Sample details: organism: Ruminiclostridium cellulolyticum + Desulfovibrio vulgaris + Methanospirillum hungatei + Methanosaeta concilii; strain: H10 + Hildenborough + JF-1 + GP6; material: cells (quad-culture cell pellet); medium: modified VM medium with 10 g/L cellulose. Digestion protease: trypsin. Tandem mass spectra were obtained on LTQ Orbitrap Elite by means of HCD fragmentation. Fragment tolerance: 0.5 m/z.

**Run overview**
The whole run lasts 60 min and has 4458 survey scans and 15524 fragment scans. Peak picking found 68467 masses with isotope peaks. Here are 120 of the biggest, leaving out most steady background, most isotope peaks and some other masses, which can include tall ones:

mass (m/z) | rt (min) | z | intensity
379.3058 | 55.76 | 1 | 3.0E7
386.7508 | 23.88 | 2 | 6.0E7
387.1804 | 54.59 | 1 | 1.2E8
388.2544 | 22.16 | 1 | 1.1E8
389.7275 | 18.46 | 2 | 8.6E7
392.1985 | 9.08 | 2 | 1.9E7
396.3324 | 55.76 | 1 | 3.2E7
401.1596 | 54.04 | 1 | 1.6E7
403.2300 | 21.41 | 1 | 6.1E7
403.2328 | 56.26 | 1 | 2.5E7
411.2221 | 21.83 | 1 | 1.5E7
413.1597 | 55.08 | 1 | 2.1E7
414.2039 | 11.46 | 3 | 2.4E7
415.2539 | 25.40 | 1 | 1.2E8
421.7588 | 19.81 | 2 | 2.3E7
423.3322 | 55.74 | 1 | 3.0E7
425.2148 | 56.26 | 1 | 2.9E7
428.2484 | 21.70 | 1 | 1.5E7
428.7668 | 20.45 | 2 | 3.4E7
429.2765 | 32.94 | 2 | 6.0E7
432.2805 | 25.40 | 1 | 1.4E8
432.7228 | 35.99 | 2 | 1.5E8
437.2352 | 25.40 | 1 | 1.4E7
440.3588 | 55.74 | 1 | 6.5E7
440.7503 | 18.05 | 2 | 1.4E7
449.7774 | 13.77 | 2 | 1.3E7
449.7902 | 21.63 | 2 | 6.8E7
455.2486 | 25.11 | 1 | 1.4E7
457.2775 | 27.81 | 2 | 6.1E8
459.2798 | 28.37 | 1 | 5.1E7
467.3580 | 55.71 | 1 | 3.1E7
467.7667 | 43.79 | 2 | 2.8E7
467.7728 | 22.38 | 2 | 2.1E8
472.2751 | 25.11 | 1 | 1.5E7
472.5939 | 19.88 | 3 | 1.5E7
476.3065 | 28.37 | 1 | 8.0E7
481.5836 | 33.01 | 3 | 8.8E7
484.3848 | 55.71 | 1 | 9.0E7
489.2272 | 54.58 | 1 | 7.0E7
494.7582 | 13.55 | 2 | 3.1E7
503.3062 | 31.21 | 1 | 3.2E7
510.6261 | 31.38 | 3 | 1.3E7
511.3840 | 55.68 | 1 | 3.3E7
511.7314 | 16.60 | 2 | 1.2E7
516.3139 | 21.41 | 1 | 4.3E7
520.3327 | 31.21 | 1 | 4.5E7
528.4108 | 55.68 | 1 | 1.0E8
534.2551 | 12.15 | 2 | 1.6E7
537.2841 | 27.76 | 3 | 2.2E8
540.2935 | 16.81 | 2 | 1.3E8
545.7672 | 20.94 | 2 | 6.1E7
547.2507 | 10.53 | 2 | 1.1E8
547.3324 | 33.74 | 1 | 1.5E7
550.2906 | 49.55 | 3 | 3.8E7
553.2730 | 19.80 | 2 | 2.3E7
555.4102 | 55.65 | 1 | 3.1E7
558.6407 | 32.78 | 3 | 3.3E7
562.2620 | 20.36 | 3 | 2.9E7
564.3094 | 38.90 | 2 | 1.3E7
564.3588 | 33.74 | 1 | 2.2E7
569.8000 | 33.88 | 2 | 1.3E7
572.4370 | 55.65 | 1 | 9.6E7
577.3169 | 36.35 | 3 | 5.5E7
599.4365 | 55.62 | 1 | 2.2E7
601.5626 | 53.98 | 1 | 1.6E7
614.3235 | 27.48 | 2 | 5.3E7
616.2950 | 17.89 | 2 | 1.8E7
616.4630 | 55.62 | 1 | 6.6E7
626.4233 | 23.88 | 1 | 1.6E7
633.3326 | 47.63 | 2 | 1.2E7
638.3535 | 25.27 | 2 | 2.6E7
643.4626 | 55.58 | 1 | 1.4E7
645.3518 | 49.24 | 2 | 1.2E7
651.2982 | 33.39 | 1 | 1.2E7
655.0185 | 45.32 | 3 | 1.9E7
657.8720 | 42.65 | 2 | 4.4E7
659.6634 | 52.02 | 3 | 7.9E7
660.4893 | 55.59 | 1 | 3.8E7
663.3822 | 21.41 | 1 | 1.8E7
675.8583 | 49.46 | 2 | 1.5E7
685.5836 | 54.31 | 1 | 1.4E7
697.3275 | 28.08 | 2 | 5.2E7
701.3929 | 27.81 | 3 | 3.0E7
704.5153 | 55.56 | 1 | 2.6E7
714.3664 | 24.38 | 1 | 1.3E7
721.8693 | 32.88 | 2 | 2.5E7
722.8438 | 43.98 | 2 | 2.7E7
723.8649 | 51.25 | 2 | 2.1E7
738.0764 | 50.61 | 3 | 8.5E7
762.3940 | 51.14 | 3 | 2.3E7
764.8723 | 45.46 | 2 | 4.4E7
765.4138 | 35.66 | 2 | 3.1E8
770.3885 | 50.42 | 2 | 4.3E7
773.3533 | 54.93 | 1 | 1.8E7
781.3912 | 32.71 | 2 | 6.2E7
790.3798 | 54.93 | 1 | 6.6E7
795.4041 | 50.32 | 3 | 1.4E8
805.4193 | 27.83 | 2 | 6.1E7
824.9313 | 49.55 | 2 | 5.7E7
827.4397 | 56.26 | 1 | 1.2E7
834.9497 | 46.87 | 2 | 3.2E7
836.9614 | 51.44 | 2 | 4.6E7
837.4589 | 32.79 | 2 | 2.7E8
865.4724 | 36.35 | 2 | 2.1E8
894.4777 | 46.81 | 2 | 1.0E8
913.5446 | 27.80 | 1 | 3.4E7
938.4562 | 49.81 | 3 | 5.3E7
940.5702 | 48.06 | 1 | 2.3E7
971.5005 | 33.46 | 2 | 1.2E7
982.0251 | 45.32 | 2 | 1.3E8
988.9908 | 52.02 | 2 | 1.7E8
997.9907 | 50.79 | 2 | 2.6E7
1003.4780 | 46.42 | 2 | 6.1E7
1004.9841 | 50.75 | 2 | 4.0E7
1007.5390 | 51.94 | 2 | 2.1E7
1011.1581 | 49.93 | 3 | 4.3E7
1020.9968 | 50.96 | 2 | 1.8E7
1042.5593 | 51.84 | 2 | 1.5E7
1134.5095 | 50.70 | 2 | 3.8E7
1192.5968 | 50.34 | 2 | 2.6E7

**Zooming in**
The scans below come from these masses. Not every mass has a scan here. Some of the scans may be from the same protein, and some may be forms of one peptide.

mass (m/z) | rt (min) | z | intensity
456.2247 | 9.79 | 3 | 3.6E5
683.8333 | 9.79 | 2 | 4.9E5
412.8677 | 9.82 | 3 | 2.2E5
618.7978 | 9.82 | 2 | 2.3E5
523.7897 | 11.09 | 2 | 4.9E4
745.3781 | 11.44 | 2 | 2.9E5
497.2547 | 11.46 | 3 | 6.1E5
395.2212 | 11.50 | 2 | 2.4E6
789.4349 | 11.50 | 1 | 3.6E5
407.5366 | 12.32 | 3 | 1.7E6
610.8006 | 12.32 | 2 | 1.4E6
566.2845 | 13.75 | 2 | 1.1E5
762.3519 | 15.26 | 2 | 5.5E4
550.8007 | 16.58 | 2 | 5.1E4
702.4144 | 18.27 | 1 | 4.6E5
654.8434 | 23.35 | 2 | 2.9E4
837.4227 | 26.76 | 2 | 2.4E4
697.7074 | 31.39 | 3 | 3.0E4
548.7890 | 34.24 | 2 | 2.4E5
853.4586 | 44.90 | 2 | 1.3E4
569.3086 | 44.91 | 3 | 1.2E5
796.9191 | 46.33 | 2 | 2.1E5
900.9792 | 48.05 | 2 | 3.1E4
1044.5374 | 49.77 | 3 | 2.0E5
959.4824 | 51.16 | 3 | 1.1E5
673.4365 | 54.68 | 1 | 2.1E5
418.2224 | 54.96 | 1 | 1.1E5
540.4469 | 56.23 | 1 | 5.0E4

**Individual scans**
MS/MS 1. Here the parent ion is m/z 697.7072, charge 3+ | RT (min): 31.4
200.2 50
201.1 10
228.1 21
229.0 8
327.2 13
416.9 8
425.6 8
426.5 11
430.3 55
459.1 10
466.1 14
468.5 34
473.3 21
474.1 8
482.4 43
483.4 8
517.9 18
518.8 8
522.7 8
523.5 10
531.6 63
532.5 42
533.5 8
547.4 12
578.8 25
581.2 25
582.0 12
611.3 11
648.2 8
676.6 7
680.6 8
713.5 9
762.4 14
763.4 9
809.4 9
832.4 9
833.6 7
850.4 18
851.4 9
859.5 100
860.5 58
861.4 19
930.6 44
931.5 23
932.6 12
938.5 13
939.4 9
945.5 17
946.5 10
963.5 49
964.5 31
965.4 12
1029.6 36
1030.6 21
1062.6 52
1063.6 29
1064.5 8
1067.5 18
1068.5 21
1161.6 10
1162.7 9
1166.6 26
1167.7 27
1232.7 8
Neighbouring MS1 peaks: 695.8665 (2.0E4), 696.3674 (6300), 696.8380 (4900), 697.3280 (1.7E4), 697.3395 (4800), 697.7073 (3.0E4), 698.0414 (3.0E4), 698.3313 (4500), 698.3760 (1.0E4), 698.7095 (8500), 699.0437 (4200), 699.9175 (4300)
Suggested sequence: PVGVHTGDSIVVAPSQTLADK
Chance of being right: 0.90
Source protein: Carbamoyl phosphate synthase large chain (carB, B8I773)
Explained peaks: 547.4 = y5+, 762.4 = y7+, 859.5 = y8+, 430.3 = y8++, 930.6 = y9+, 466.1 = y9++, 1029.6 = y10+, 850.4 = b9+, 963.5 = b10+, 482.4 = b10++, 1062.6 = b11+, 531.6 = b11++, 1161.6 = b12+, 581.2 = b12++, 1232.7 = b13+, 713.5 = y14-H2O++, 832.4 = b9-H2O+, 416.9 = b9-H2O++, 945.5 = b10-H2O+, 522.7 = b11-H2O++, 473.3 = b10-H2O++ or b5-NH3+, 851.4 = b9+ M+1, 860.5 = y8+ M+1, 931.5 = y9+ M+1, 946.5 = b10-H2O+ M+1, 964.5 = b10+ M+1, 1030.6 = y10+ M+1, 1063.6 = b11+ M+1

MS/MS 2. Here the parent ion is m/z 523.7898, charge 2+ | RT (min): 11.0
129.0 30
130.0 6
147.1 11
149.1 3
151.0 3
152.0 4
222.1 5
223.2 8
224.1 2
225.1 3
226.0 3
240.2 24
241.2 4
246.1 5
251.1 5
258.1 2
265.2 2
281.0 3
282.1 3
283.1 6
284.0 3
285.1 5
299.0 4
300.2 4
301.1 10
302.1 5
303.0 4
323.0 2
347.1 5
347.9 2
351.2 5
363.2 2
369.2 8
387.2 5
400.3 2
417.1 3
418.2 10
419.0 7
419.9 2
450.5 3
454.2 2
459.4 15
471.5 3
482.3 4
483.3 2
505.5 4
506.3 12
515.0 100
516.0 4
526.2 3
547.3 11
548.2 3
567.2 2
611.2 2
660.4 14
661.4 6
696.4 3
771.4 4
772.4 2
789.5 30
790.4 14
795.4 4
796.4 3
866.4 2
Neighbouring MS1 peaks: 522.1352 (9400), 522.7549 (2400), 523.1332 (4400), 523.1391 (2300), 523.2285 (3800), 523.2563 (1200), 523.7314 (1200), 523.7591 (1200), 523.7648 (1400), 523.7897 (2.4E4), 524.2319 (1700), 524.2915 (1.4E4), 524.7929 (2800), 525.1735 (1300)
Suggested sequence: EKELEATVK
Chance of being right: 0.99
Source protein: Band 7 protein (Ccel_1382, B8I1D8)
Explained peaks: 147.1 = y1+, 246.1 = y2+, 347.1 = y3+, 418.2 = y4+, 547.3 = y5+, 660.4 = y6+, 789.5 = y7+, 459.4 = y8++, 258.1 = b2+, 387.2 = b3+, 129.0 = y1-H2O+, 400.3 = y4-H2O+, 771.4 = y7-H2O+, 240.2 = b2-H2O+, 369.2 = b3-H2O+, 482.3 = b4-H2O+, 611.2 = b5-H2O+, 515.0 = parent-H2O++, 548.2 = y5+ M+1, 661.4 = y6+ M+1, 790.4 = y7+ M+1

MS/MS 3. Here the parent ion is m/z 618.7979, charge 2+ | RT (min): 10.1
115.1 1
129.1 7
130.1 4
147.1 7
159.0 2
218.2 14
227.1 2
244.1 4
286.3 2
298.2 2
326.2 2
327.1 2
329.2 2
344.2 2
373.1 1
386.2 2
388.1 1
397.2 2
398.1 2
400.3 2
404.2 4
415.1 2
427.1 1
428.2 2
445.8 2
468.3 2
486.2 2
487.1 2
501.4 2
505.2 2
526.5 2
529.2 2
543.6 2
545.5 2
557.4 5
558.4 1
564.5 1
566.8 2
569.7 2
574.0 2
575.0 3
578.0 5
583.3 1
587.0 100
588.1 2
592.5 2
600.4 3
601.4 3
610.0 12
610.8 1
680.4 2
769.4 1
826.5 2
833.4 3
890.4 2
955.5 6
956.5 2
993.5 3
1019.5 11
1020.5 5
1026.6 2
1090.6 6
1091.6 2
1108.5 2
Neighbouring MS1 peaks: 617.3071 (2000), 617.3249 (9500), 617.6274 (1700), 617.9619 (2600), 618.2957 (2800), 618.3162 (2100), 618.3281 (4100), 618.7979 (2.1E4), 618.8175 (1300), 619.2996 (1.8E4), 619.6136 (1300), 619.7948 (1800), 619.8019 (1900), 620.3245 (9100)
Suggested sequence: SRAIEM[+15.9949]EGEAK
Chance of being right: 0.99
Source protein: Band 7 protein (Ccel_1382, B8I1D8)
Explained peaks: 147.1 = y1+, 218.2 = y2+, 404.2 = y4+, 993.5 = y9+, 244.1 = b2+, 428.2 = b4+, 557.4 = b5+, 833.4 = b7+, 890.4 = b8+, 1019.5 = b9+, 1090.6 = b10+, 129.1 = y1-H2O+, 610.0 = parent-H2O++, 558.4 = b5+ M+1, 1020.5 = b9+ M+1, 1091.6 = b10+ M+1

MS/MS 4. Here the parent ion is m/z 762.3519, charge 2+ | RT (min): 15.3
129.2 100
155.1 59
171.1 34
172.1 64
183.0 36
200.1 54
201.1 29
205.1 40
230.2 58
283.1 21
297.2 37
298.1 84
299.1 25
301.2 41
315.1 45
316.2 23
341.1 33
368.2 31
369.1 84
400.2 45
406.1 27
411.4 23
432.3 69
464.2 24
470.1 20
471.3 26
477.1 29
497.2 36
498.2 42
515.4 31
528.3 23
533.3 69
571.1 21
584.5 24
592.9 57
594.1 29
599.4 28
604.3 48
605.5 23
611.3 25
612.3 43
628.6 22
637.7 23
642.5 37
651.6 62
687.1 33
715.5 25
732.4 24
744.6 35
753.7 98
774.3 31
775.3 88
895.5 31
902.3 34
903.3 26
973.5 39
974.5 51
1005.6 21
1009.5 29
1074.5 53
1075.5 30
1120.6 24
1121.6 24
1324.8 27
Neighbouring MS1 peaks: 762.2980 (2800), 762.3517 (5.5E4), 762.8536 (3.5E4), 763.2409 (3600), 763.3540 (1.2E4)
Suggested sequence: QADAENYQATKVAD
Chance of being right: 0.99
Source protein: Band 7 protein (Ccel_1382, B8I1D8)
Explained peaks: 205.1 = y2+, 432.3 = y4+, 533.3 = y5+, 604.3 = y6+, 732.4 = y7+, 895.5 = y8+, 1009.5 = y9+, 1324.8 = y12+, 200.1 = b2+, 315.1 = b3+, 1120.6 = y10-H2O+, 183.0 = b2-NH3+, 297.2 = b3-H2O+, 298.1 = b3-NH3+, 368.2 = b4-H2O+, 369.1 = b4-NH3+, 497.2 = b5-H2O+, 498.2 = b5-NH3+, 611.3 = b6-H2O+, 612.3 = b6-NH3+, 774.3 = b7-H2O+, 902.3 = b8-H2O+, 172.1 = a2+, 753.7 = parent-H2O++

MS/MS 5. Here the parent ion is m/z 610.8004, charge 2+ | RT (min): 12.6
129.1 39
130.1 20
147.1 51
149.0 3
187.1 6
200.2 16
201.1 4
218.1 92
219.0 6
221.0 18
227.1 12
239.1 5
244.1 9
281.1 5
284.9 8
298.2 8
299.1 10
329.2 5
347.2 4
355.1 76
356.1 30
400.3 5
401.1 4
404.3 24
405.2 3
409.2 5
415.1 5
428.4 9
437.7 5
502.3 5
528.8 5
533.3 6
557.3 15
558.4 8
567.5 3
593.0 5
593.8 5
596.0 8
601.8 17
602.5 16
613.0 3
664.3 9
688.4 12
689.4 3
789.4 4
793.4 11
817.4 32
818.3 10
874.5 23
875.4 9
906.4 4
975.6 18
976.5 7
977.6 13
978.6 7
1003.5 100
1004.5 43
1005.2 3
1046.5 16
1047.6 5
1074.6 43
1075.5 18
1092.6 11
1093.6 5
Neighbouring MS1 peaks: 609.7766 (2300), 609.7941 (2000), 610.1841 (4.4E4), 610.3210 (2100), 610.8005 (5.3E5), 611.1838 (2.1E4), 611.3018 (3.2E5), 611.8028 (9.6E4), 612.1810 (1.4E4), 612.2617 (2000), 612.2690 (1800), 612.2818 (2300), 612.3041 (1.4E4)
Compared with scan 3, the neutral mass is about 16.00 Da lighter. Shared peaks include that scan's b2+, b4+, b5+, y1+, y2+ and y4+. Moved by the same mass: that scan's b7+ to 817.4, b8+ to 874.5, b9+ to 1003.5, b10+ to 1074.6, y9+ to 977.6.
Suggested sequence: SRAIEMEGEAK
Chance of being right: 0.99
Source protein: Band 7 protein (Ccel_1382, B8I1D8)
Explained peaks: 147.1 = y1+, 218.1 = y2+, 347.2 = y3+, 404.3 = y4+, 533.3 = y5+, 664.3 = y6+, 793.4 = y7+, 906.4 = y8+, 977.6 = y9+, 567.5 = y10++, 244.1 = b2+, 428.4 = b4+, 557.3 = b5+, 688.4 = b6+, 817.4 = b7+, 874.5 = b8+, 1003.5 = b9+, 1074.6 = b10+, 129.1 = y1-H2O+, 200.2 = y2-H2O+, 329.2 = y3-H2O+, 227.1 = b2-NH3+, 298.2 = b3-NH3+, 789.4 = a7+, 1046.5 = a10+, 601.8 = parent-H2O++, 405.2 = y4+ M+1, 689.4 = b6+ M+1, 818.3 = b7+ M+1, 875.4 = b8+ M+1, 978.6 = y9+ M+1, 1004.5 = b9+ M+1, 1075.5 = b10+ M+1

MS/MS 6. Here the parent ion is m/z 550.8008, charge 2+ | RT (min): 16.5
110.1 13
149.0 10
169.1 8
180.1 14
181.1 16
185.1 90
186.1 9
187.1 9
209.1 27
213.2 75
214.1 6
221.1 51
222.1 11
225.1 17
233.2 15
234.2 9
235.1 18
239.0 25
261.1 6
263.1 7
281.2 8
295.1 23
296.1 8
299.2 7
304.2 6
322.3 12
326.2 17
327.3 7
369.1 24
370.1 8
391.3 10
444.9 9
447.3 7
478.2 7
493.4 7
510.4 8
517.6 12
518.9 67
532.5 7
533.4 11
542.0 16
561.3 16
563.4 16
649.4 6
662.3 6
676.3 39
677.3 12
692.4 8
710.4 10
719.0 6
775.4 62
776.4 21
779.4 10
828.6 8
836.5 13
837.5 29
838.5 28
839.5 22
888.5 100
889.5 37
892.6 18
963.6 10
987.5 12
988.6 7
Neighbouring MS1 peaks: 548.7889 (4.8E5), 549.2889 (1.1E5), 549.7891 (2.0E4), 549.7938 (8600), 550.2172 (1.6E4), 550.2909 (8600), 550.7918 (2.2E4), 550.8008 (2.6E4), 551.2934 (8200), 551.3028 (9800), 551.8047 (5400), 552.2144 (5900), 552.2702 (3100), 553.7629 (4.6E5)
Suggested sequence: IVIVDNGGEGK
Chance of being right: 0.99
Source protein: Band 7 protein (Ccel_1382, B8I1D8)
Explained peaks: 447.3 = y5+, 561.3 = y6+, 281.2 = y6++, 676.3 = y7+, 775.4 = y8+, 888.5 = y9+, 444.9 = y9++, 987.5 = y10+, 213.2 = b2+, 326.2 = b3+, 185.1 = a2+, 542.0 = parent-H2O++, 677.3 = y7+ M+1, 776.4 = y8+ M+1, 889.5 = y9+ M+1, 988.6 = y10+ M+1

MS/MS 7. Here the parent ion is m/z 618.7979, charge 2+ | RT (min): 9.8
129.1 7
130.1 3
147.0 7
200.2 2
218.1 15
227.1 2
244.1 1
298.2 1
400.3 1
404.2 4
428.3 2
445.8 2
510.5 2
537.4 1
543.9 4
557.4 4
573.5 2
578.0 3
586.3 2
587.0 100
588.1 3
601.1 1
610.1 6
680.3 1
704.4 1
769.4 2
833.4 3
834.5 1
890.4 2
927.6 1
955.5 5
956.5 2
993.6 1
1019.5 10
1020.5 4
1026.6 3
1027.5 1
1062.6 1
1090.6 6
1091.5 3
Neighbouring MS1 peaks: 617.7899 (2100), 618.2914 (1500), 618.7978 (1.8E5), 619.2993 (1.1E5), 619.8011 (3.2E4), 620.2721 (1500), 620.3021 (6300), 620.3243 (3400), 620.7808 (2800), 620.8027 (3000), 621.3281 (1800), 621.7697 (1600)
Same precursor as scan 3 and at about the same time. Shared peaks include scan 3's b5+, b7+, b8+, b9+, b10+, y1+, y2+ and y4+.
Suggested sequence: SRAIEM[+15.9949]EGEAK
Chance of being right: 0.99
Source protein: Band 7 protein (Ccel_1382, B8I1D8)
Explained peaks: 147.0 = y1+, 218.1 = y2+, 404.2 = y4+, 244.1 = b2+, 428.3 = b4+, 557.4 = b5+, 704.4 = b6+, 833.4 = b7+, 890.4 = b8+, 1019.5 = b9+, 1090.6 = b10+, 129.1 = y1-H2O+, 227.1 = b2-NH3+, 298.2 = b3-NH3+, 834.5 = b7+ M+1, 1020.5 = b9+ M+1, 1091.5 = b10+ M+1

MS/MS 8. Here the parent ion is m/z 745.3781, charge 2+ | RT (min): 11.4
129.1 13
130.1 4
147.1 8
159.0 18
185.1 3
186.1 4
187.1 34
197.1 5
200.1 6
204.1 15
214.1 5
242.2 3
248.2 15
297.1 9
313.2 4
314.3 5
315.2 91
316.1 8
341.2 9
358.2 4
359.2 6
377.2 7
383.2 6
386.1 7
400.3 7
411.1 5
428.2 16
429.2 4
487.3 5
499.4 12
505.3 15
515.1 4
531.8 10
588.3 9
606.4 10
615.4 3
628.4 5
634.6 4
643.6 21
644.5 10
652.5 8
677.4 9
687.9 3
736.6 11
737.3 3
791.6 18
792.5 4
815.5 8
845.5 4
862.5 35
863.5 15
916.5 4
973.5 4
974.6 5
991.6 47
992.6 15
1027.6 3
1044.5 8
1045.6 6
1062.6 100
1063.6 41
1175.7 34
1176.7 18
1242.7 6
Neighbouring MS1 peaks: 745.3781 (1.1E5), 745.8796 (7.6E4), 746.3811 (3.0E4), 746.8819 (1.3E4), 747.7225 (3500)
Suggested sequence: DAQIAEANATKETK
Chance of being right: 0.99
Source protein: Band 7 protein (Ccel_1382, B8I1D8)
Explained peaks: 147.1 = y1+, 248.2 = y2+, 377.2 = y3+, 505.3 = y4+, 606.4 = y5+, 677.4 = y6+, 791.6 = y7+, 862.5 = y8+, 991.6 = y9+, 1062.6 = y10+, 531.8 = y10++, 1175.7 = y11+, 652.5 = y12++, 687.9 = y13++, 187.1 = b2+, 315.2 = b3+, 428.2 = b4+, 499.4 = b5+, 628.4 = b6+, 1242.7 = b12+, 129.1 = y1-H2O+, 359.2 = y3-H2O+, 845.5 = y8-NH3+, 973.5 = y9-H2O+, 974.6 = y9-NH3+, 1044.5 = y10-H2O+, 643.6 = y12-H2O++, 297.1 = b3-H2O+, 411.1 = b4-NH3+, 159.0 = a2+, 400.3 = a4+, 588.3 = y5-H2O+ or y11++, 736.6 = parent-H2O++, 429.2 = b4+ M+1, 792.5 = y7+ M+1, 863.5 = y8+ M+1, 992.6 = y9+ M+1, 1063.6 = y10+ M+1, 1176.7 = y11+ M+1

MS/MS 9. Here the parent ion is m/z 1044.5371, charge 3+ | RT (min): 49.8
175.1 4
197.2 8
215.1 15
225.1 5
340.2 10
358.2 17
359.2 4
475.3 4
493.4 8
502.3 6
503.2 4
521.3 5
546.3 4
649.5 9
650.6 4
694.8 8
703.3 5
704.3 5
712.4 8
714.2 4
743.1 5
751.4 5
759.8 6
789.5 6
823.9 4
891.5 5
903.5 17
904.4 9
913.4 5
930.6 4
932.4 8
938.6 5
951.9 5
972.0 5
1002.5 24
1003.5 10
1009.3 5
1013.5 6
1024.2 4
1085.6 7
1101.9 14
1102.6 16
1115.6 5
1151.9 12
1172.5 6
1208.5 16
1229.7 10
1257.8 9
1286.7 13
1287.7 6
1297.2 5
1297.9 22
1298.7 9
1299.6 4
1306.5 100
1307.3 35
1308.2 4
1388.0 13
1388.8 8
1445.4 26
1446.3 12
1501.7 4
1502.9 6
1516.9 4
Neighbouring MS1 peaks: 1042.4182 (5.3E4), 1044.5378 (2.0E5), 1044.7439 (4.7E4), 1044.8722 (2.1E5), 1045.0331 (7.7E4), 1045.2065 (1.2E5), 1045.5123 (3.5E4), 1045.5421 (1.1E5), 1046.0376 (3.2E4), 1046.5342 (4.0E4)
Suggested sequence: EIDYPVIVRPAYTLGGTGGGIVNNEEELR
Chance of being right: 0.99
Source protein: Carbamoyl phosphate synthase large chain (carB, B8I773)
Explained peaks: 175.1 = y1+, 546.3 = y4+, 789.5 = y6+, 903.5 = y7+, 1002.5 = y8+, 1115.6 = y9+, 1229.7 = y11+, 1286.7 = y12+, 751.4 = y15++, 1024.2 = y20++, 1101.9 = y21++, 1151.9 = y22++, 1208.5 = y23++, 1257.8 = y24++, 1306.5 = y25++, 1388.0 = y26++, 1445.4 = y27++, 358.2 = b3+, 521.3 = b4+, 1085.6 = b9+, 1009.3 = b20++, 225.1 = b2-H2O+, 340.2 = b3-H2O+, 215.1 = a2+, 359.2 = b3+ M+1, 904.4 = y7+ M+1, 1003.5 = y8+ M+1, 1287.7 = y12+ M+1

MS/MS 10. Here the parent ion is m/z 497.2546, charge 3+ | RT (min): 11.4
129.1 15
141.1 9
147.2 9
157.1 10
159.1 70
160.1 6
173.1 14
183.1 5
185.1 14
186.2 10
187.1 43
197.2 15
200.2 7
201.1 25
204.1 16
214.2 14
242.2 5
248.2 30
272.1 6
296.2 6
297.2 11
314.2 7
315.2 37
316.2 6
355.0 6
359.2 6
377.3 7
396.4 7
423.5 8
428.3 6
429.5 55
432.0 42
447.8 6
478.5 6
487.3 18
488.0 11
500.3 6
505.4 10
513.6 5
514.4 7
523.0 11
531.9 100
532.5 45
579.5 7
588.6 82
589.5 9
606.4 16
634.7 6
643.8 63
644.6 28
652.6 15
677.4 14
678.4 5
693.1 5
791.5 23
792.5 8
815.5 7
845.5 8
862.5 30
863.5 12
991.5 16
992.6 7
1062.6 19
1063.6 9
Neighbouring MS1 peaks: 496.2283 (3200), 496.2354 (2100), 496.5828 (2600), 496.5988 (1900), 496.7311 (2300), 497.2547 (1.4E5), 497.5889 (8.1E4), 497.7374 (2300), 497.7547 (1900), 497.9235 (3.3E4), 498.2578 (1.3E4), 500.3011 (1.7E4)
The same neutral mass as scan 8, at another charge and at about the same time. Shared peaks include that scan's y5+, y6+, y7+, y8+, y9+, y10+, y10++ and y12++.
Suggested sequence: DAQIAEANATKETK
Chance of being right: 0.99
Source protein: Band 7 protein (Ccel_1382, B8I1D8)
Explained peaks: 147.2 = y1+, 248.2 = y2+, 377.3 = y3+, 505.4 = y4+, 606.4 = y5+, 677.4 = y6+, 791.5 = y7+, 396.4 = y7++, 862.5 = y8+, 432.0 = y8++, 991.5 = y9+, 1062.6 = y10+, 531.9 = y10++, 588.6 = y11++, 652.6 = y12++, 187.1 = b2+, 315.2 = b3+, 428.3 = b4+, 129.1 = y1-H2O+, 359.2 = y3-H2O+, 845.5 = y8-NH3+, 523.0 = y10-H2O++, 297.2 = b3-H2O+, 159.1 = a2+, 487.3 = y4-H2O+ or y9-H2O++, 678.4 = y6+ M+1, 792.5 = y7+ M+1, 863.5 = y8+ M+1, 992.6 = y9+ M+1, 1063.6 = y10+ M+1

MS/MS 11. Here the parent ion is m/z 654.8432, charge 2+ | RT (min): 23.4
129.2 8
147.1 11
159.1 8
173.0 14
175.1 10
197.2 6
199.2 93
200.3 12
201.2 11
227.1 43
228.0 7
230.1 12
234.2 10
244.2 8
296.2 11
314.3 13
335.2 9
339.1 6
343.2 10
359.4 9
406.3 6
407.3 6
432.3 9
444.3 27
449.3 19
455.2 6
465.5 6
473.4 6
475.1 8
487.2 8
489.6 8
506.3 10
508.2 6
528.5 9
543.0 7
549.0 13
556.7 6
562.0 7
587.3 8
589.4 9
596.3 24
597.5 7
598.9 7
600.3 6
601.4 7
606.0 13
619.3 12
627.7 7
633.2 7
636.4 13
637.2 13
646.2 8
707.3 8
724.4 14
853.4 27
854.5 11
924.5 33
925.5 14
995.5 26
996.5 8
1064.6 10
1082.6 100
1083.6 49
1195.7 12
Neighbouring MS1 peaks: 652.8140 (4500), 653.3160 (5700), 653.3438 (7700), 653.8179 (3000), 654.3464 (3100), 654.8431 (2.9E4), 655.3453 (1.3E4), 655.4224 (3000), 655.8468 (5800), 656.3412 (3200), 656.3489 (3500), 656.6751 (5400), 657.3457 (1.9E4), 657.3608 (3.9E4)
Suggested sequence: ILSAAEQFNTSK
Chance of being right: 0.99
Source protein: Band 7 protein (Ccel_1382, B8I1D8)
Explained peaks: 147.1 = y1+, 234.2 = y2+, 335.2 = y3+, 449.3 = y4+, 596.3 = y5+, 724.4 = y6+, 853.4 = y7+, 924.5 = y8+, 995.5 = y9+, 1082.6 = y10+, 1195.7 = y11+, 227.1 = b2+, 314.3 = b3+, 129.2 = y1-H2O+, 432.3 = y4-NH3+, 707.3 = y6-NH3+, 1064.6 = y10-H2O+, 589.4 = y11-H2O++, 296.2 = b3-H2O+, 199.2 = a2+, 597.5 = y5+ M+1, 854.5 = y7+ M+1, 925.5 = y8+ M+1, 996.5 = y9+ M+1, 1083.6 = y10+ M+1

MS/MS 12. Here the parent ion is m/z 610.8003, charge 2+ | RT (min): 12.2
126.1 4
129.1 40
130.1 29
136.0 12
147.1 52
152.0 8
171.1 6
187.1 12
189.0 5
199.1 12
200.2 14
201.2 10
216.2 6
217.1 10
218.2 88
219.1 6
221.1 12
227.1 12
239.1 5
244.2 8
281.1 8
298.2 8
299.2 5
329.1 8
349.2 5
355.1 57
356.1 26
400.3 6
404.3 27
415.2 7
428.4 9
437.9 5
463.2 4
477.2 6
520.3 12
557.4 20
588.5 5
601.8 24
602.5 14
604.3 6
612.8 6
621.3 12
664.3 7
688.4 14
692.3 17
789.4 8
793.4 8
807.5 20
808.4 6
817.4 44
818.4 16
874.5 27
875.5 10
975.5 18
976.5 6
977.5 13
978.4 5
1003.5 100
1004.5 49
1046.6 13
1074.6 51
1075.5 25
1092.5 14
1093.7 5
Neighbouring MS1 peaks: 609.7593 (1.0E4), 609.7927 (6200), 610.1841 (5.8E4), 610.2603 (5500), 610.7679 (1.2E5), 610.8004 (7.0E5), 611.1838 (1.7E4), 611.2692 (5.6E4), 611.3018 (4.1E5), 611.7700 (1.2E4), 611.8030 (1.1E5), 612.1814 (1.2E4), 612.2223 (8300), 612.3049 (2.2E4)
Same precursor as scan 5 and at about the same time. The peaks in common include scan 5's b9+, b10+, y1+, y2+, y4+, y6+, y7+ and y9+.
Suggested sequence: SRAIEMEGEAK
Chance of being right: 0.99
Source protein: Band 7 protein (Ccel_1382, B8I1D8)
Explained peaks: 147.1 = y1+, 218.2 = y2+, 404.3 = y4+, 664.3 = y6+, 793.4 = y7+, 977.5 = y9+, 244.2 = b2+, 428.4 = b4+, 557.4 = b5+, 688.4 = b6+, 817.4 = b7+, 874.5 = b8+, 1003.5 = b9+, 1074.6 = b10+, 129.1 = y1-H2O+, 200.2 = y2-H2O+, 329.1 = y3-H2O+, 227.1 = b2-NH3+, 298.2 = b3-NH3+, 216.2 = a2+, 400.3 = a4+, 789.4 = a7+, 975.5 = a9+, 601.8 = parent-H2O++, 818.4 = b7+ M+1, 875.5 = b8+ M+1, 978.4 = y9+ M+1, 1004.5 = b9+ M+1, 1075.5 = b10+ M+1

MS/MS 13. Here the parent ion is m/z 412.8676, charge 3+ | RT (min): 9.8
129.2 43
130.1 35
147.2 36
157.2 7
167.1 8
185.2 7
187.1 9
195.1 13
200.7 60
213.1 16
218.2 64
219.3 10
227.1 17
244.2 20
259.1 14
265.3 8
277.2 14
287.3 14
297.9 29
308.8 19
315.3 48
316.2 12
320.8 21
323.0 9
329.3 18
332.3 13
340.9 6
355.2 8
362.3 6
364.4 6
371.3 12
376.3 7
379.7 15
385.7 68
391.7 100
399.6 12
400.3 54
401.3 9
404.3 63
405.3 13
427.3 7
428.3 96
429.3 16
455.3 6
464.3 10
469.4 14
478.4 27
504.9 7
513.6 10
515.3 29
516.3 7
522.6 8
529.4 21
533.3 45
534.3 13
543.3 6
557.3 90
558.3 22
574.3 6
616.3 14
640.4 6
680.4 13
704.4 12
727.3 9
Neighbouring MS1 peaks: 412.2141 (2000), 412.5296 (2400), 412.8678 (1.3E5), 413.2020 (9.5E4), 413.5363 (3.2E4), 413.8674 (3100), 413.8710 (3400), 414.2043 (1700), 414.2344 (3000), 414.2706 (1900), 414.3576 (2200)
The same neutral mass as scan 3, in a different charge state and at about the same time. The peaks in common include that scan's b2+, b4+, b5+, y1+, y2+ and y4+.
Suggested sequence: SRAIEM[+15.9949]EGEAK
Chance of being right: 0.99
Source protein: Band 7 protein (Ccel_1382, B8I1D8)
Explained peaks: 147.2 = y1+, 218.2 = y2+, 404.3 = y4+, 533.3 = y5+, 680.4 = y6+, 340.9 = y6++, 244.2 = b2+, 315.3 = b3+, 428.3 = b4+, 557.3 = b5+, 704.4 = b6+, 129.2 = y1-H2O+, 227.1 = b2-NH3+, 287.3 = a3+, 429.3 = b4+ M+1, 534.3 = y5+ M+1, 558.3 = b5+ M+1

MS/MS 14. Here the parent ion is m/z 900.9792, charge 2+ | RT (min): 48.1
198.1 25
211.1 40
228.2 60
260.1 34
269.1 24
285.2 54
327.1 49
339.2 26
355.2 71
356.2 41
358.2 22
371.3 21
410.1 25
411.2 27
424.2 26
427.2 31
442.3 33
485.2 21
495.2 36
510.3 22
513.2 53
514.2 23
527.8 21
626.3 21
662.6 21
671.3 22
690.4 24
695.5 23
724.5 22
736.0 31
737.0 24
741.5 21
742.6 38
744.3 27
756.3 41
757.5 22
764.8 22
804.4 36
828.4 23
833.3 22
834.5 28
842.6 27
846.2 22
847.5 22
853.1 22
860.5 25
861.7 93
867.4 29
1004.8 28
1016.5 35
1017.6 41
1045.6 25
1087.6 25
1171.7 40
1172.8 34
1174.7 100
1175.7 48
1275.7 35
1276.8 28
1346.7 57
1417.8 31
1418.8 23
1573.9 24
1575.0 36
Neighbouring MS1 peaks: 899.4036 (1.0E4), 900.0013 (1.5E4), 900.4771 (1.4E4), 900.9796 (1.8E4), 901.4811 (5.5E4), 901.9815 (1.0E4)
Suggested sequence: VQGVAATELQNMGLELK
Chance of being right: 0.99
Source protein: Band 7 protein (Ccel_1382, B8I1D8)
Explained peaks: 260.1 = y2+, 690.4 = y6+, 804.4 = y7+, 1045.6 = y9+, 1174.7 = y10+, 1275.7 = y11+, 1346.7 = y12+, 1417.8 = y13+, 1573.9 = y15+, 228.2 = b2+, 285.2 = b3+, 756.3 = b8+, 371.3 = y3-H2O+, 842.6 = y16-H2O++, 211.1 = b2-NH3+, 427.2 = a5+, 1175.7 = y10+ M+1, 1276.8 = y11+ M+1, 1418.8 = y13+ M+1

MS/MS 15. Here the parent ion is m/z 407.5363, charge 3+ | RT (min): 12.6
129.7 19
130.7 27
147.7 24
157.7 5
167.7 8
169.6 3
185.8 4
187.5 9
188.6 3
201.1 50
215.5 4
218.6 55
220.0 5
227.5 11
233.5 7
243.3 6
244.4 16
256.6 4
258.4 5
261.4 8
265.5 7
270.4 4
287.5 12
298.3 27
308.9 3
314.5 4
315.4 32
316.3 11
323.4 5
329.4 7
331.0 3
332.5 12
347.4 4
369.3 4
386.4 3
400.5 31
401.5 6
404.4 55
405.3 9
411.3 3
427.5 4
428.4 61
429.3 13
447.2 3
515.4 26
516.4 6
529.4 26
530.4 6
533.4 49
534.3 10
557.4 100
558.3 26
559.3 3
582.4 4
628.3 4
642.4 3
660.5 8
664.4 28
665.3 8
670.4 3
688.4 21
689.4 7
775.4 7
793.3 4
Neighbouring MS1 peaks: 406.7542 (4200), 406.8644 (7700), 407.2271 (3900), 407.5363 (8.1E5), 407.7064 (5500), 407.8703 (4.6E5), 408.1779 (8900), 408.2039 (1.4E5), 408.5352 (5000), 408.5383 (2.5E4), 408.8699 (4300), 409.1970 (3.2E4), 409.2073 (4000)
The same neutral mass as scan 5, in a different charge state and at about the same time. Recurring here: scan 5's b4+, b5+, b6+, y2+, y3+, y4+, y5+ and y6+.
Suggested sequence: SRAIEMEGEAK
Chance of being right: 0.99
Source protein: Band 7 protein (Ccel_1382, B8I1D8)
Explained peaks: 218.6 = y2+, 347.4 = y3+, 404.4 = y4+, 533.4 = y5+, 664.4 = y6+, 244.4 = b2+, 315.4 = b3+, 428.4 = b4+, 557.4 = b5+, 688.4 = b6+, 386.4 = y4-H2O+, 515.4 = y5-H2O+, 298.3 = b3-NH3+, 411.3 = b4-NH3+, 400.5 = b7-H2O++ or a4+, 405.3 = y4+ M+1, 429.3 = b4+ M+1, 516.4 = y5-H2O+ M+1, 534.3 = y5+ M+1, 558.3 = b5+ M+1, 665.3 = y6+ M+1, 689.4 = b6+ M+1

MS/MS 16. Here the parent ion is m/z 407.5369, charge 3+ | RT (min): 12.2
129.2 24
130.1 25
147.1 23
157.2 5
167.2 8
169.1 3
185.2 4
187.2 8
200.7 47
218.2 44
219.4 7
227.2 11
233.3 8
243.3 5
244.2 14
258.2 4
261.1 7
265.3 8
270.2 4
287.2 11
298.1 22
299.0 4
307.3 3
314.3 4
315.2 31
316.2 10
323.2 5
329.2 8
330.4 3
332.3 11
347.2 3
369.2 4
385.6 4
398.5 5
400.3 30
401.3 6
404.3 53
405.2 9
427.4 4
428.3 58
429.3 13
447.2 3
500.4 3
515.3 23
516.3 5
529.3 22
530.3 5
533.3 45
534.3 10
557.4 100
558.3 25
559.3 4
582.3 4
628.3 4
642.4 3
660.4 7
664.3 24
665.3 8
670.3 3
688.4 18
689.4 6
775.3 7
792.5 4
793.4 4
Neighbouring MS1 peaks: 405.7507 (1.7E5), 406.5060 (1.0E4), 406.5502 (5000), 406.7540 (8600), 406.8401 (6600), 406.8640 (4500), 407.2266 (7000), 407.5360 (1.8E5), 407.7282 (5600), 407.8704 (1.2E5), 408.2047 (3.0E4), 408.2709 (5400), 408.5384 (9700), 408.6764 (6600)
Same precursor as scan 15 and at about the same time. Shared peaks include scan 15's b4+, b5+, b6+, y2+, y3+, y4+, y5+ and y6+.
Suggested sequence: SRAIEMEGEAK
Chance of being right: 0.99
Source protein: Band 7 protein (Ccel_1382, B8I1D8)
Explained peaks: 147.1 = y1+, 218.2 = y2+, 347.2 = y3+, 404.3 = y4+, 533.3 = y5+, 664.3 = y6+, 793.4 = y7+, 244.2 = b2+, 315.2 = b3+, 428.3 = b4+, 557.4 = b5+, 688.4 = b6+, 129.2 = y1-H2O+, 329.2 = y3-H2O+, 515.3 = y5-H2O+, 227.2 = b2-NH3+, 670.3 = b6-H2O+, 287.2 = a3+, 400.3 = a4+ or b7-H2O++, 405.2 = y4+ M+1, 429.3 = b4+ M+1, 534.3 = y5+ M+1, 558.3 = b5+ M+1, 665.3 = y6+ M+1, 689.4 = b6+ M+1

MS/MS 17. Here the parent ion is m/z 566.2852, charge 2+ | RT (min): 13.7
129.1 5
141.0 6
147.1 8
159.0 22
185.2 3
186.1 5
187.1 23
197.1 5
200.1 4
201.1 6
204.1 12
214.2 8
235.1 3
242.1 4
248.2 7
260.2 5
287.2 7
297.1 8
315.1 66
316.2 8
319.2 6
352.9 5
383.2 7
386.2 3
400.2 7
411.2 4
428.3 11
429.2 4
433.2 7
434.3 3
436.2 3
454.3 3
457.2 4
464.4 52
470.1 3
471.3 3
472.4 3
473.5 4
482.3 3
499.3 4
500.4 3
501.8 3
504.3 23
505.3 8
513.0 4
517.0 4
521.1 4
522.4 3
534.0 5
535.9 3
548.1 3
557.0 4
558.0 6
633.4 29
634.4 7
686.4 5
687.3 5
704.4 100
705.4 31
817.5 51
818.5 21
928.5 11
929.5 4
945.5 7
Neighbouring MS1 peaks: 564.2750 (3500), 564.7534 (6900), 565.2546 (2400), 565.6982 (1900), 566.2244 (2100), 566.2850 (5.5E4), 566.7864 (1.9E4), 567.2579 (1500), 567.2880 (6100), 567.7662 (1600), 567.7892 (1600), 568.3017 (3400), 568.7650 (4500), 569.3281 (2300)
Compared with scan 8, this peptide measures about 358.19 Da lighter. The peaks in common include scan 8's b2+, b3+, b4+, b5+, y1+ and y2+. Moved by the same mass: that scan's y6+ to 319.2 (y3+ here), y7+ to 433.2 (y4+ here), y8+ to 504.3 (y5+ here), y9+ to 633.4 (y6+ here), y10+ to 704.4 (y7+ here).
Suggested sequence: DAQIAEANATK
Chance of being right: 0.99
Source protein: Band 7 protein (Ccel_1382, B8I1D8)
Explained peaks: 147.1 = y1+, 248.2 = y2+, 319.2 = y3+, 433.2 = y4+, 504.3 = y5+, 633.4 = y6+, 704.4 = y7+, 817.5 = y8+, 945.5 = y9+, 187.1 = b2+, 315.1 = b3+, 428.3 = b4+, 499.3 = b5+, 686.4 = y7-H2O+, 928.5 = y9-NH3+, 464.4 = y9-H2O++, 297.1 = b3-H2O+, 411.2 = b4-NH3+, 482.3 = b5-NH3+, 159.0 = a2+, 287.2 = a3+, 471.3 = a5+, 429.2 = b4+ M+1, 434.3 = y4+ M+1, 505.3 = y5+ M+1, 634.4 = y6+ M+1, 705.4 = y7+ M+1, 818.5 = y8+ M+1, 929.5 = y9-NH3+ M+1

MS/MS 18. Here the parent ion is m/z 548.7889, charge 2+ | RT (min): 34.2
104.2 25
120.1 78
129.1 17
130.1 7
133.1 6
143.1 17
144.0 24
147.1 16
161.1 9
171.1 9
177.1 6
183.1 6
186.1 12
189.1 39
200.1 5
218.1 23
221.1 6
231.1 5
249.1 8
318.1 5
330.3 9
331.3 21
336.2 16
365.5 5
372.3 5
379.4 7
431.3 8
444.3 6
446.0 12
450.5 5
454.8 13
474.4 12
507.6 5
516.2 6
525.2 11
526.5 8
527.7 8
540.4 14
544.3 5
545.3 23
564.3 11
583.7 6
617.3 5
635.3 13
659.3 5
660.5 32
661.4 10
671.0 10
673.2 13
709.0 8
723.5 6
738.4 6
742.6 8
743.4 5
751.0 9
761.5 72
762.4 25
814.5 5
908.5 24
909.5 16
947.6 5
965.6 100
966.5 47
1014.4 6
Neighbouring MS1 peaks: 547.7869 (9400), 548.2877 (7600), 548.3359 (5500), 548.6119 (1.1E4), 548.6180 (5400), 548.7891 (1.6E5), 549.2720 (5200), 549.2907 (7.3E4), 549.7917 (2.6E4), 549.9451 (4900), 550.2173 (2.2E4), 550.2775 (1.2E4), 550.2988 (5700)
Suggested sequence: MGFTDTIIAK
Chance of being right: 0.99
Source protein: Carbamoyl phosphate synthase large chain (carB, B8I773)
Explained peaks: 147.1 = y1+, 218.1 = y2+, 331.3 = y3+, 444.3 = y4+, 545.3 = y5+, 660.5 = y6+, 761.5 = y7+, 908.5 = y8+, 454.8 = y8++, 965.6 = y9+, 189.1 = b2+, 336.2 = b3+, 129.1 = y1-H2O+, 200.1 = y2-H2O+, 947.6 = y9-H2O+, 171.1 = b2-H2O+, 318.1 = b3-H2O+, 635.3 = b6-H2O+, 161.1 = a2+, 738.4 = a7+, 120.1 = F immonium, 661.4 = y6+ M+1, 762.4 = y7+ M+1, 909.5 = y8+ M+1, 966.5 = y9+ M+1

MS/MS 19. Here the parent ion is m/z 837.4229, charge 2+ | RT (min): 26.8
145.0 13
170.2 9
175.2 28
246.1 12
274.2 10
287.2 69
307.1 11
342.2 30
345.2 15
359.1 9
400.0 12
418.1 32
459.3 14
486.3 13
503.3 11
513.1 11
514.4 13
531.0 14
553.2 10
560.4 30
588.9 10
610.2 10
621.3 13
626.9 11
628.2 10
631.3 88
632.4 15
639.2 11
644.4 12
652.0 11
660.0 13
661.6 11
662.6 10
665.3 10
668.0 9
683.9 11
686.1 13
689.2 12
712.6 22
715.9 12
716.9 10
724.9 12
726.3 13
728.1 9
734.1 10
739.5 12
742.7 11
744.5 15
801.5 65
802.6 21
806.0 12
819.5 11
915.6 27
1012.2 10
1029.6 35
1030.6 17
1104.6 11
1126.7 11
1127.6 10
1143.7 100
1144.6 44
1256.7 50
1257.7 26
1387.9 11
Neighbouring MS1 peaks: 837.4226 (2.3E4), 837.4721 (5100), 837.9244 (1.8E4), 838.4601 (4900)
Suggested sequence: TANMLNNNGIATNAVR
Chance of being right: 0.99
Source protein: Carbamoyl phosphate synthase large chain (carB, B8I773)
Explained peaks: 175.2 = y1+, 274.2 = y2+, 345.2 = y3+, 459.3 = y4+, 560.4 = y5+, 631.3 = y6+, 744.5 = y7+, 801.5 = y8+, 915.6 = y9+, 1029.6 = y10+, 1143.7 = y11+, 1256.7 = y12+, 1387.9 = y13+, 287.2 = b3+, 418.1 = b4+, 514.4 = b5-NH3+, 503.3 = a5+, 632.4 = y6+ M+1, 802.6 = y8+ M+1, 1030.6 = y10+ M+1, 1144.6 = y11+ M+1, 1257.7 = y12+ M+1

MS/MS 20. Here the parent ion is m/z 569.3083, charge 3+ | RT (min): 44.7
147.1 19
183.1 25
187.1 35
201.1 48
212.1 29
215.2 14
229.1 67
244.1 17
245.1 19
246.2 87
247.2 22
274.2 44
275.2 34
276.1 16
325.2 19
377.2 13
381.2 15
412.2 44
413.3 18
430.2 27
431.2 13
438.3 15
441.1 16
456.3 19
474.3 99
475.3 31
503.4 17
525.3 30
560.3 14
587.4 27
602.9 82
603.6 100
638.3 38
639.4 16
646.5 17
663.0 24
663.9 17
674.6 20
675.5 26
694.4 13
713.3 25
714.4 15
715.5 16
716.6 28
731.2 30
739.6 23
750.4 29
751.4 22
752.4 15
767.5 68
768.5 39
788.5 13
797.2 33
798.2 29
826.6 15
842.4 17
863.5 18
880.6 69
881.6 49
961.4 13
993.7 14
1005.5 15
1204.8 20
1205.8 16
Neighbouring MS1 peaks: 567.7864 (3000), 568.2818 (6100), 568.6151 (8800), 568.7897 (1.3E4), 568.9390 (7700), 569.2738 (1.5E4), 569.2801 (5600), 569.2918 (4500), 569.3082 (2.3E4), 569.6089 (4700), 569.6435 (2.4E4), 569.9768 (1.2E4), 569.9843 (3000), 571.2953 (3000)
Suggested sequence: LDEGSPNIIELIHAGK
Chance of being right: 0.99
Source protein: Carbamoyl phosphate synthase large chain (carB, B8I773)
Explained peaks: 147.1 = y1+, 275.2 = y3+, 412.2 = y4+, 525.3 = y5+, 638.3 = y6+, 767.5 = y7+, 880.6 = y8+, 441.1 = y8++, 993.7 = y9+, 1204.8 = y11+, 602.9 = y11++, 646.5 = y12++, 739.6 = y14++, 797.2 = y15++, 229.1 = b2+, 713.3 = b7+, 826.6 = b8+, 716.6 = b13++, 187.1 = y2-NH3+, 750.4 = y7-NH3+, 863.5 = y8-NH3+, 201.1 = a2+, 639.4 = y6+ M+1, 714.4 = b7+ M+1, 768.5 = y7+ M+1, 881.6 = y8+ M+1, 1205.8 = y11+ M+1

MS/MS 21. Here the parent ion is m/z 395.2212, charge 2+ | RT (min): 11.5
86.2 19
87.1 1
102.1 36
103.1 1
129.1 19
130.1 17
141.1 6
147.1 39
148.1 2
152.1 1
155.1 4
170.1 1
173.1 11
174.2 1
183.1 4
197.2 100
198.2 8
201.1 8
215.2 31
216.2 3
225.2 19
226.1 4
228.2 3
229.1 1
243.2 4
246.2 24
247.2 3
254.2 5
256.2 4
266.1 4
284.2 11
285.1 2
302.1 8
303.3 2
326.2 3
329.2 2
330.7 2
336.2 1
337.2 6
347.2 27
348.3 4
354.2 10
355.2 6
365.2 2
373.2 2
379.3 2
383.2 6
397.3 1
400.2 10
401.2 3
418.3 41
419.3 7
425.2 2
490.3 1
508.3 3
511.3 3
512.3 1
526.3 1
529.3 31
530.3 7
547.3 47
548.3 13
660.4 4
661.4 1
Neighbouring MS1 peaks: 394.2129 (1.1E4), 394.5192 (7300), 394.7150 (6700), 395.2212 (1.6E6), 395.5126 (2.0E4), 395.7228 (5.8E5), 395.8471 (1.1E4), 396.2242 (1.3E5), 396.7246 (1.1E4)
Compared with scan 2, this peptide measures about 257.14 Da lighter. The peaks in common include that scan's y1+, y2+, y3+, y4+, y5+ and y6+.
Suggested sequence: ELEATVK
Chance of being right: 0.99
Source protein: Band 7 protein (Ccel_1382, B8I1D8)
Explained peaks: 147.1 = y1+, 246.2 = y2+, 347.2 = y3+, 418.3 = y4+, 547.3 = y5+, 660.4 = y6+, 243.2 = b2+, 129.1 = y1-H2O+, 228.2 = y2-H2O+, 329.2 = y3-H2O+, 400.2 = y4-H2O+, 225.2 = b2-H2O+, 354.2 = b3-H2O+, 102.1 = a1+, 215.2 = a2+, 86.2 = L/I immonium, 419.3 = y4+ M+1, 548.3 = y5+ M+1, 661.4 = y6+ M+1

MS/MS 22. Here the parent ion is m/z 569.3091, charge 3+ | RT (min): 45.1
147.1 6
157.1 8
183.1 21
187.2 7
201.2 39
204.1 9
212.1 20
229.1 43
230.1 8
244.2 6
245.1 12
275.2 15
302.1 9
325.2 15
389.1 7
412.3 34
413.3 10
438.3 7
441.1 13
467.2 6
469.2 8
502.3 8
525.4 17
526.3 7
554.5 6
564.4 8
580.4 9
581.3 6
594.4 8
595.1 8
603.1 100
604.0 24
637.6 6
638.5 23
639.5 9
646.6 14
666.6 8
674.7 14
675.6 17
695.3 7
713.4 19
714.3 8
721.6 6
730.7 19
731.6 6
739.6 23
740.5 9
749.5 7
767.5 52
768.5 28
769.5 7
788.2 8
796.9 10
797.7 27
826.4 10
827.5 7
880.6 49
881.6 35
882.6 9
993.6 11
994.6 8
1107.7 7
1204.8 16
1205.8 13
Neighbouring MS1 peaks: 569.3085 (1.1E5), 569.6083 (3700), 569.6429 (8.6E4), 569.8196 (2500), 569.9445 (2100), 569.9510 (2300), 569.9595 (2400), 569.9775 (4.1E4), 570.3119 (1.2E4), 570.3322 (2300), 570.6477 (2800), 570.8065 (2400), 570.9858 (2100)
Same precursor as scan 20 and at about the same time. The peaks in common include scan 20's y8+, y8++, y9+, y11+, y11++, y12++, y14++ and y15++.
Suggested sequence: LDEGSPNIIELIHAGK
Chance of being right: 0.99
Source protein: Carbamoyl phosphate synthase large chain (carB, B8I773)
Explained peaks: 147.1 = y1+, 204.1 = y2+, 275.2 = y3+, 412.3 = y4+, 525.4 = y5+, 638.5 = y6+, 767.5 = y7+, 880.6 = y8+, 441.1 = y8++, 993.6 = y9+, 1107.7 = y10+, 554.5 = y10++, 1204.8 = y11+, 603.1 = y11++, 646.6 = y12++, 674.7 = y13++, 739.6 = y14++, 796.9 = y15++, 229.1 = b2+, 502.3 = b5+, 713.4 = b7+, 826.4 = b8+, 187.2 = y2-NH3+, 749.5 = y7-H2O+, 637.6 = y12-H2O++, 695.3 = b7-H2O+, 201.2 = a2+, 413.3 = y4+ M+1, 526.3 = y5+ M+1, 639.5 = y6+ M+1, 714.3 = b7+ M+1, 768.5 = y7+ M+1, 827.5 = b8+ M+1, 881.6 = y8+ M+1, 994.6 = y9+ M+1, 1205.8 = y11+ M+1

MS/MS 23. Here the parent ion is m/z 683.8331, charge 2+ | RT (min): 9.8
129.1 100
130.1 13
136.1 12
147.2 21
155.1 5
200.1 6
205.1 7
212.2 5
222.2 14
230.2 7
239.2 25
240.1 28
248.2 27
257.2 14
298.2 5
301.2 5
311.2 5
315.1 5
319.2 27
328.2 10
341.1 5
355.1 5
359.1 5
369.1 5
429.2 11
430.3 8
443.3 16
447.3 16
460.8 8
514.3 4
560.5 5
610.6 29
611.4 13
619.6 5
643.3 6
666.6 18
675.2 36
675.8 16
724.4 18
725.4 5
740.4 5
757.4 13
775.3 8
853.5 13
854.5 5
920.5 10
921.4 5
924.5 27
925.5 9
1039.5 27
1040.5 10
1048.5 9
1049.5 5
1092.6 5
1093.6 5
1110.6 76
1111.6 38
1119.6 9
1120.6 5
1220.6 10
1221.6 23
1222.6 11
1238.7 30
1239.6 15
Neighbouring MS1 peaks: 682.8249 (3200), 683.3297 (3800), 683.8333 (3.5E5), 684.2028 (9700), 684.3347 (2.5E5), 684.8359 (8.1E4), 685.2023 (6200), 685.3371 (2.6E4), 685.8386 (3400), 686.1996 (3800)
Suggested sequence: KQADAENYQATK
Chance of being right: 0.99
Source protein: Band 7 protein (Ccel_1382, B8I1D8)
Explained peaks: 147.2 = y1+, 248.2 = y2+, 319.2 = y3+, 447.3 = y4+, 724.4 = y6+, 853.5 = y7+, 924.5 = y8+, 1039.5 = y9+, 1110.6 = y10+, 1238.7 = y11+, 257.2 = b2+, 328.2 = b3+, 443.3 = b4+, 514.3 = b5+, 643.3 = b6+, 757.4 = b7+, 920.5 = b8+, 460.8 = b8++, 1048.5 = b9+, 1119.6 = b10+, 1220.6 = b11+, 129.1 = y1-H2O+, 230.2 = y2-H2O+, 301.2 = y3-H2O+, 429.2 = y4-H2O+, 1092.6 = y10-H2O+, 1221.6 = y11-NH3+, 239.2 = b2-H2O+, 240.1 = b2-NH3+, 311.2 = b3-NH3+, 740.4 = b7-NH3+, 675.2 = parent-H2O++, 136.1 = Y immonium, 725.4 = y6+ M+1, 854.5 = y7+ M+1, 921.4 = b8+ M+1, 925.5 = y8+ M+1, 1040.5 = y9+ M+1, 1049.5 = b9+ M+1, 1111.6 = y10+ M+1, 1120.6 = b10+ M+1, 1222.6 = y11-NH3+ M+1, 1239.6 = y11+ M+1

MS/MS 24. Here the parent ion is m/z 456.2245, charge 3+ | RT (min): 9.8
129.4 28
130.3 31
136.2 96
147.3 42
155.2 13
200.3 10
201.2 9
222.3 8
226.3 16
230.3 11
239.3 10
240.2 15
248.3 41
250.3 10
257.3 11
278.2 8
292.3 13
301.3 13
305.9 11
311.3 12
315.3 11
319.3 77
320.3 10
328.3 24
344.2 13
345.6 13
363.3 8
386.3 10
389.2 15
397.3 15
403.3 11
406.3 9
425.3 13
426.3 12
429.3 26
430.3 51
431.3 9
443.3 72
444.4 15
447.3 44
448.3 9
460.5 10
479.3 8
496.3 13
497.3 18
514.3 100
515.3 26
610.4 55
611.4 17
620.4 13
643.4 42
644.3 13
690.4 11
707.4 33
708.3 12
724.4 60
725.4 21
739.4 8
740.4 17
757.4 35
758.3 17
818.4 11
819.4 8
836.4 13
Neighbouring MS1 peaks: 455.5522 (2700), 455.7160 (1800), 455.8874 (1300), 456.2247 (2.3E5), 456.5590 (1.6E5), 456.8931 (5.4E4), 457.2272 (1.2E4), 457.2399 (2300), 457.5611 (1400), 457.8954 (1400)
The same neutral mass as scan 23, in a different charge state and at about the same time. Shared peaks include that scan's b5+, b6+, b7+, y1+, y2+, y3+, y4+ and y6+.
Suggested sequence: KQADAENYQATK
Chance of being right: 0.99
Source protein: Band 7 protein (Ccel_1382, B8I1D8)
Explained peaks: 147.3 = y1+, 248.3 = y2+, 319.3 = y3+, 447.3 = y4+, 610.4 = y5+, 724.4 = y6+, 257.3 = b2+, 129.4 = b2++, 328.3 = b3+, 443.3 = b4+, 222.3 = b4++, 514.3 = b5+, 643.4 = b6+, 757.4 = b7+, 301.3 = y3-H2O+, 429.3 = y4-H2O+, 430.3 = y4-NH3+, 239.3 = b2-H2O+, 240.2 = b2-NH3+, 311.3 = b3-NH3+, 425.3 = b4-H2O+, 496.3 = b5-H2O+, 497.3 = b5-NH3+, 136.2 = Y immonium, 431.3 = y4-NH3+ M+1, 444.4 = b4+ M+1, 448.3 = y4+ M+1, 515.3 = b5+ M+1, 611.4 = y5+ M+1, 644.3 = b6+ M+1, 725.4 = y6+ M+1, 758.3 = b7+ M+1

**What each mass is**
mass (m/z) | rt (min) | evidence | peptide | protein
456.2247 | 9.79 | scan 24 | KQADAENYQATK | Band 7 protein (B8I1D8)
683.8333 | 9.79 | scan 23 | KQADAENYQATK | Band 7 protein (B8I1D8)
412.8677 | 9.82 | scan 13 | SRAIEM[+15.9949]EGEAK | Band 7 protein (B8I1D8)
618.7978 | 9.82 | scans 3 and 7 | SRAIEM[+15.9949]EGEAK | Band 7 protein (B8I1D8)
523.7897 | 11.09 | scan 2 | EKELEATVK | Band 7 protein (B8I1D8)
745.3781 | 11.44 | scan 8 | DAQIAEANATKETK | Band 7 protein (B8I1D8)
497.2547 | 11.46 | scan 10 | DAQIAEANATKETK | Band 7 protein (B8I1D8)
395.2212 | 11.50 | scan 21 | ELEATVK | Band 7 protein (B8I1D8)
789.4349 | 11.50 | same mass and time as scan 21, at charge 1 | ELEATVK | Band 7 protein (B8I1D8)
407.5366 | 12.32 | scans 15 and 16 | SRAIEMEGEAK | Band 7 protein (B8I1D8)
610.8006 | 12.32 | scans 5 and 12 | SRAIEMEGEAK | Band 7 protein (B8I1D8)
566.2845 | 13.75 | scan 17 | DAQIAEANATK | Band 7 protein (B8I1D8)
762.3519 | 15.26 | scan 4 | QADAENYQATKVAD | Band 7 protein (B8I1D8)
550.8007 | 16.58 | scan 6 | IVIVDNGGEGK | Band 7 protein (B8I1D8)
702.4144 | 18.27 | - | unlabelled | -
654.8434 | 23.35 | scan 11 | ILSAAEQFNTSK | Band 7 protein (B8I1D8)
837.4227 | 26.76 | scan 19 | TANMLNNNGIATNAVR | carB
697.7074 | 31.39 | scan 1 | PVGVHTGDSIVVAPSQTLADK | carB
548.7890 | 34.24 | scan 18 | MGFTDTIIAK | carB
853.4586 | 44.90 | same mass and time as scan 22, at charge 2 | LDEGSPNIIELIHAGK | carB
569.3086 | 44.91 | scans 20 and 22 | LDEGSPNIIELIHAGK | carB
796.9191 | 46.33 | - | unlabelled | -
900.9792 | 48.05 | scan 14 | VQGVAATELQNMGLELK | Band 7 protein (B8I1D8)
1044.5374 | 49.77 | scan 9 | EIDYPVIVRPAYTLGGTGGGIVNNEEELR | carB
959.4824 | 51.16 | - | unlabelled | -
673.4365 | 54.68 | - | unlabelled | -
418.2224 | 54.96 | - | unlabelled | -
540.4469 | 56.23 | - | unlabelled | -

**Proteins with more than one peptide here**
- Scans 1, 9, 18, 19, 20 and 22: 5 peptides of Carbamoyl phosphate synthase large chain (carB, B8I773). These scans cover residues 161-189, 239-259, 491-500, 974-989 and 991-1006 of its 1071 residues.
- Scans 2, 3, 4, 5, 6, 7, 8, 10, 11, 12, 13, 14, 15, 16, 17, 21, 23 and 24: 10 peptides of Band 7 protein (Ccel_1382, B8I1D8). These scans cover residues 103-114, 158-174, 202-215, 303-326, 340-350 and 416-426 of its 475 residues.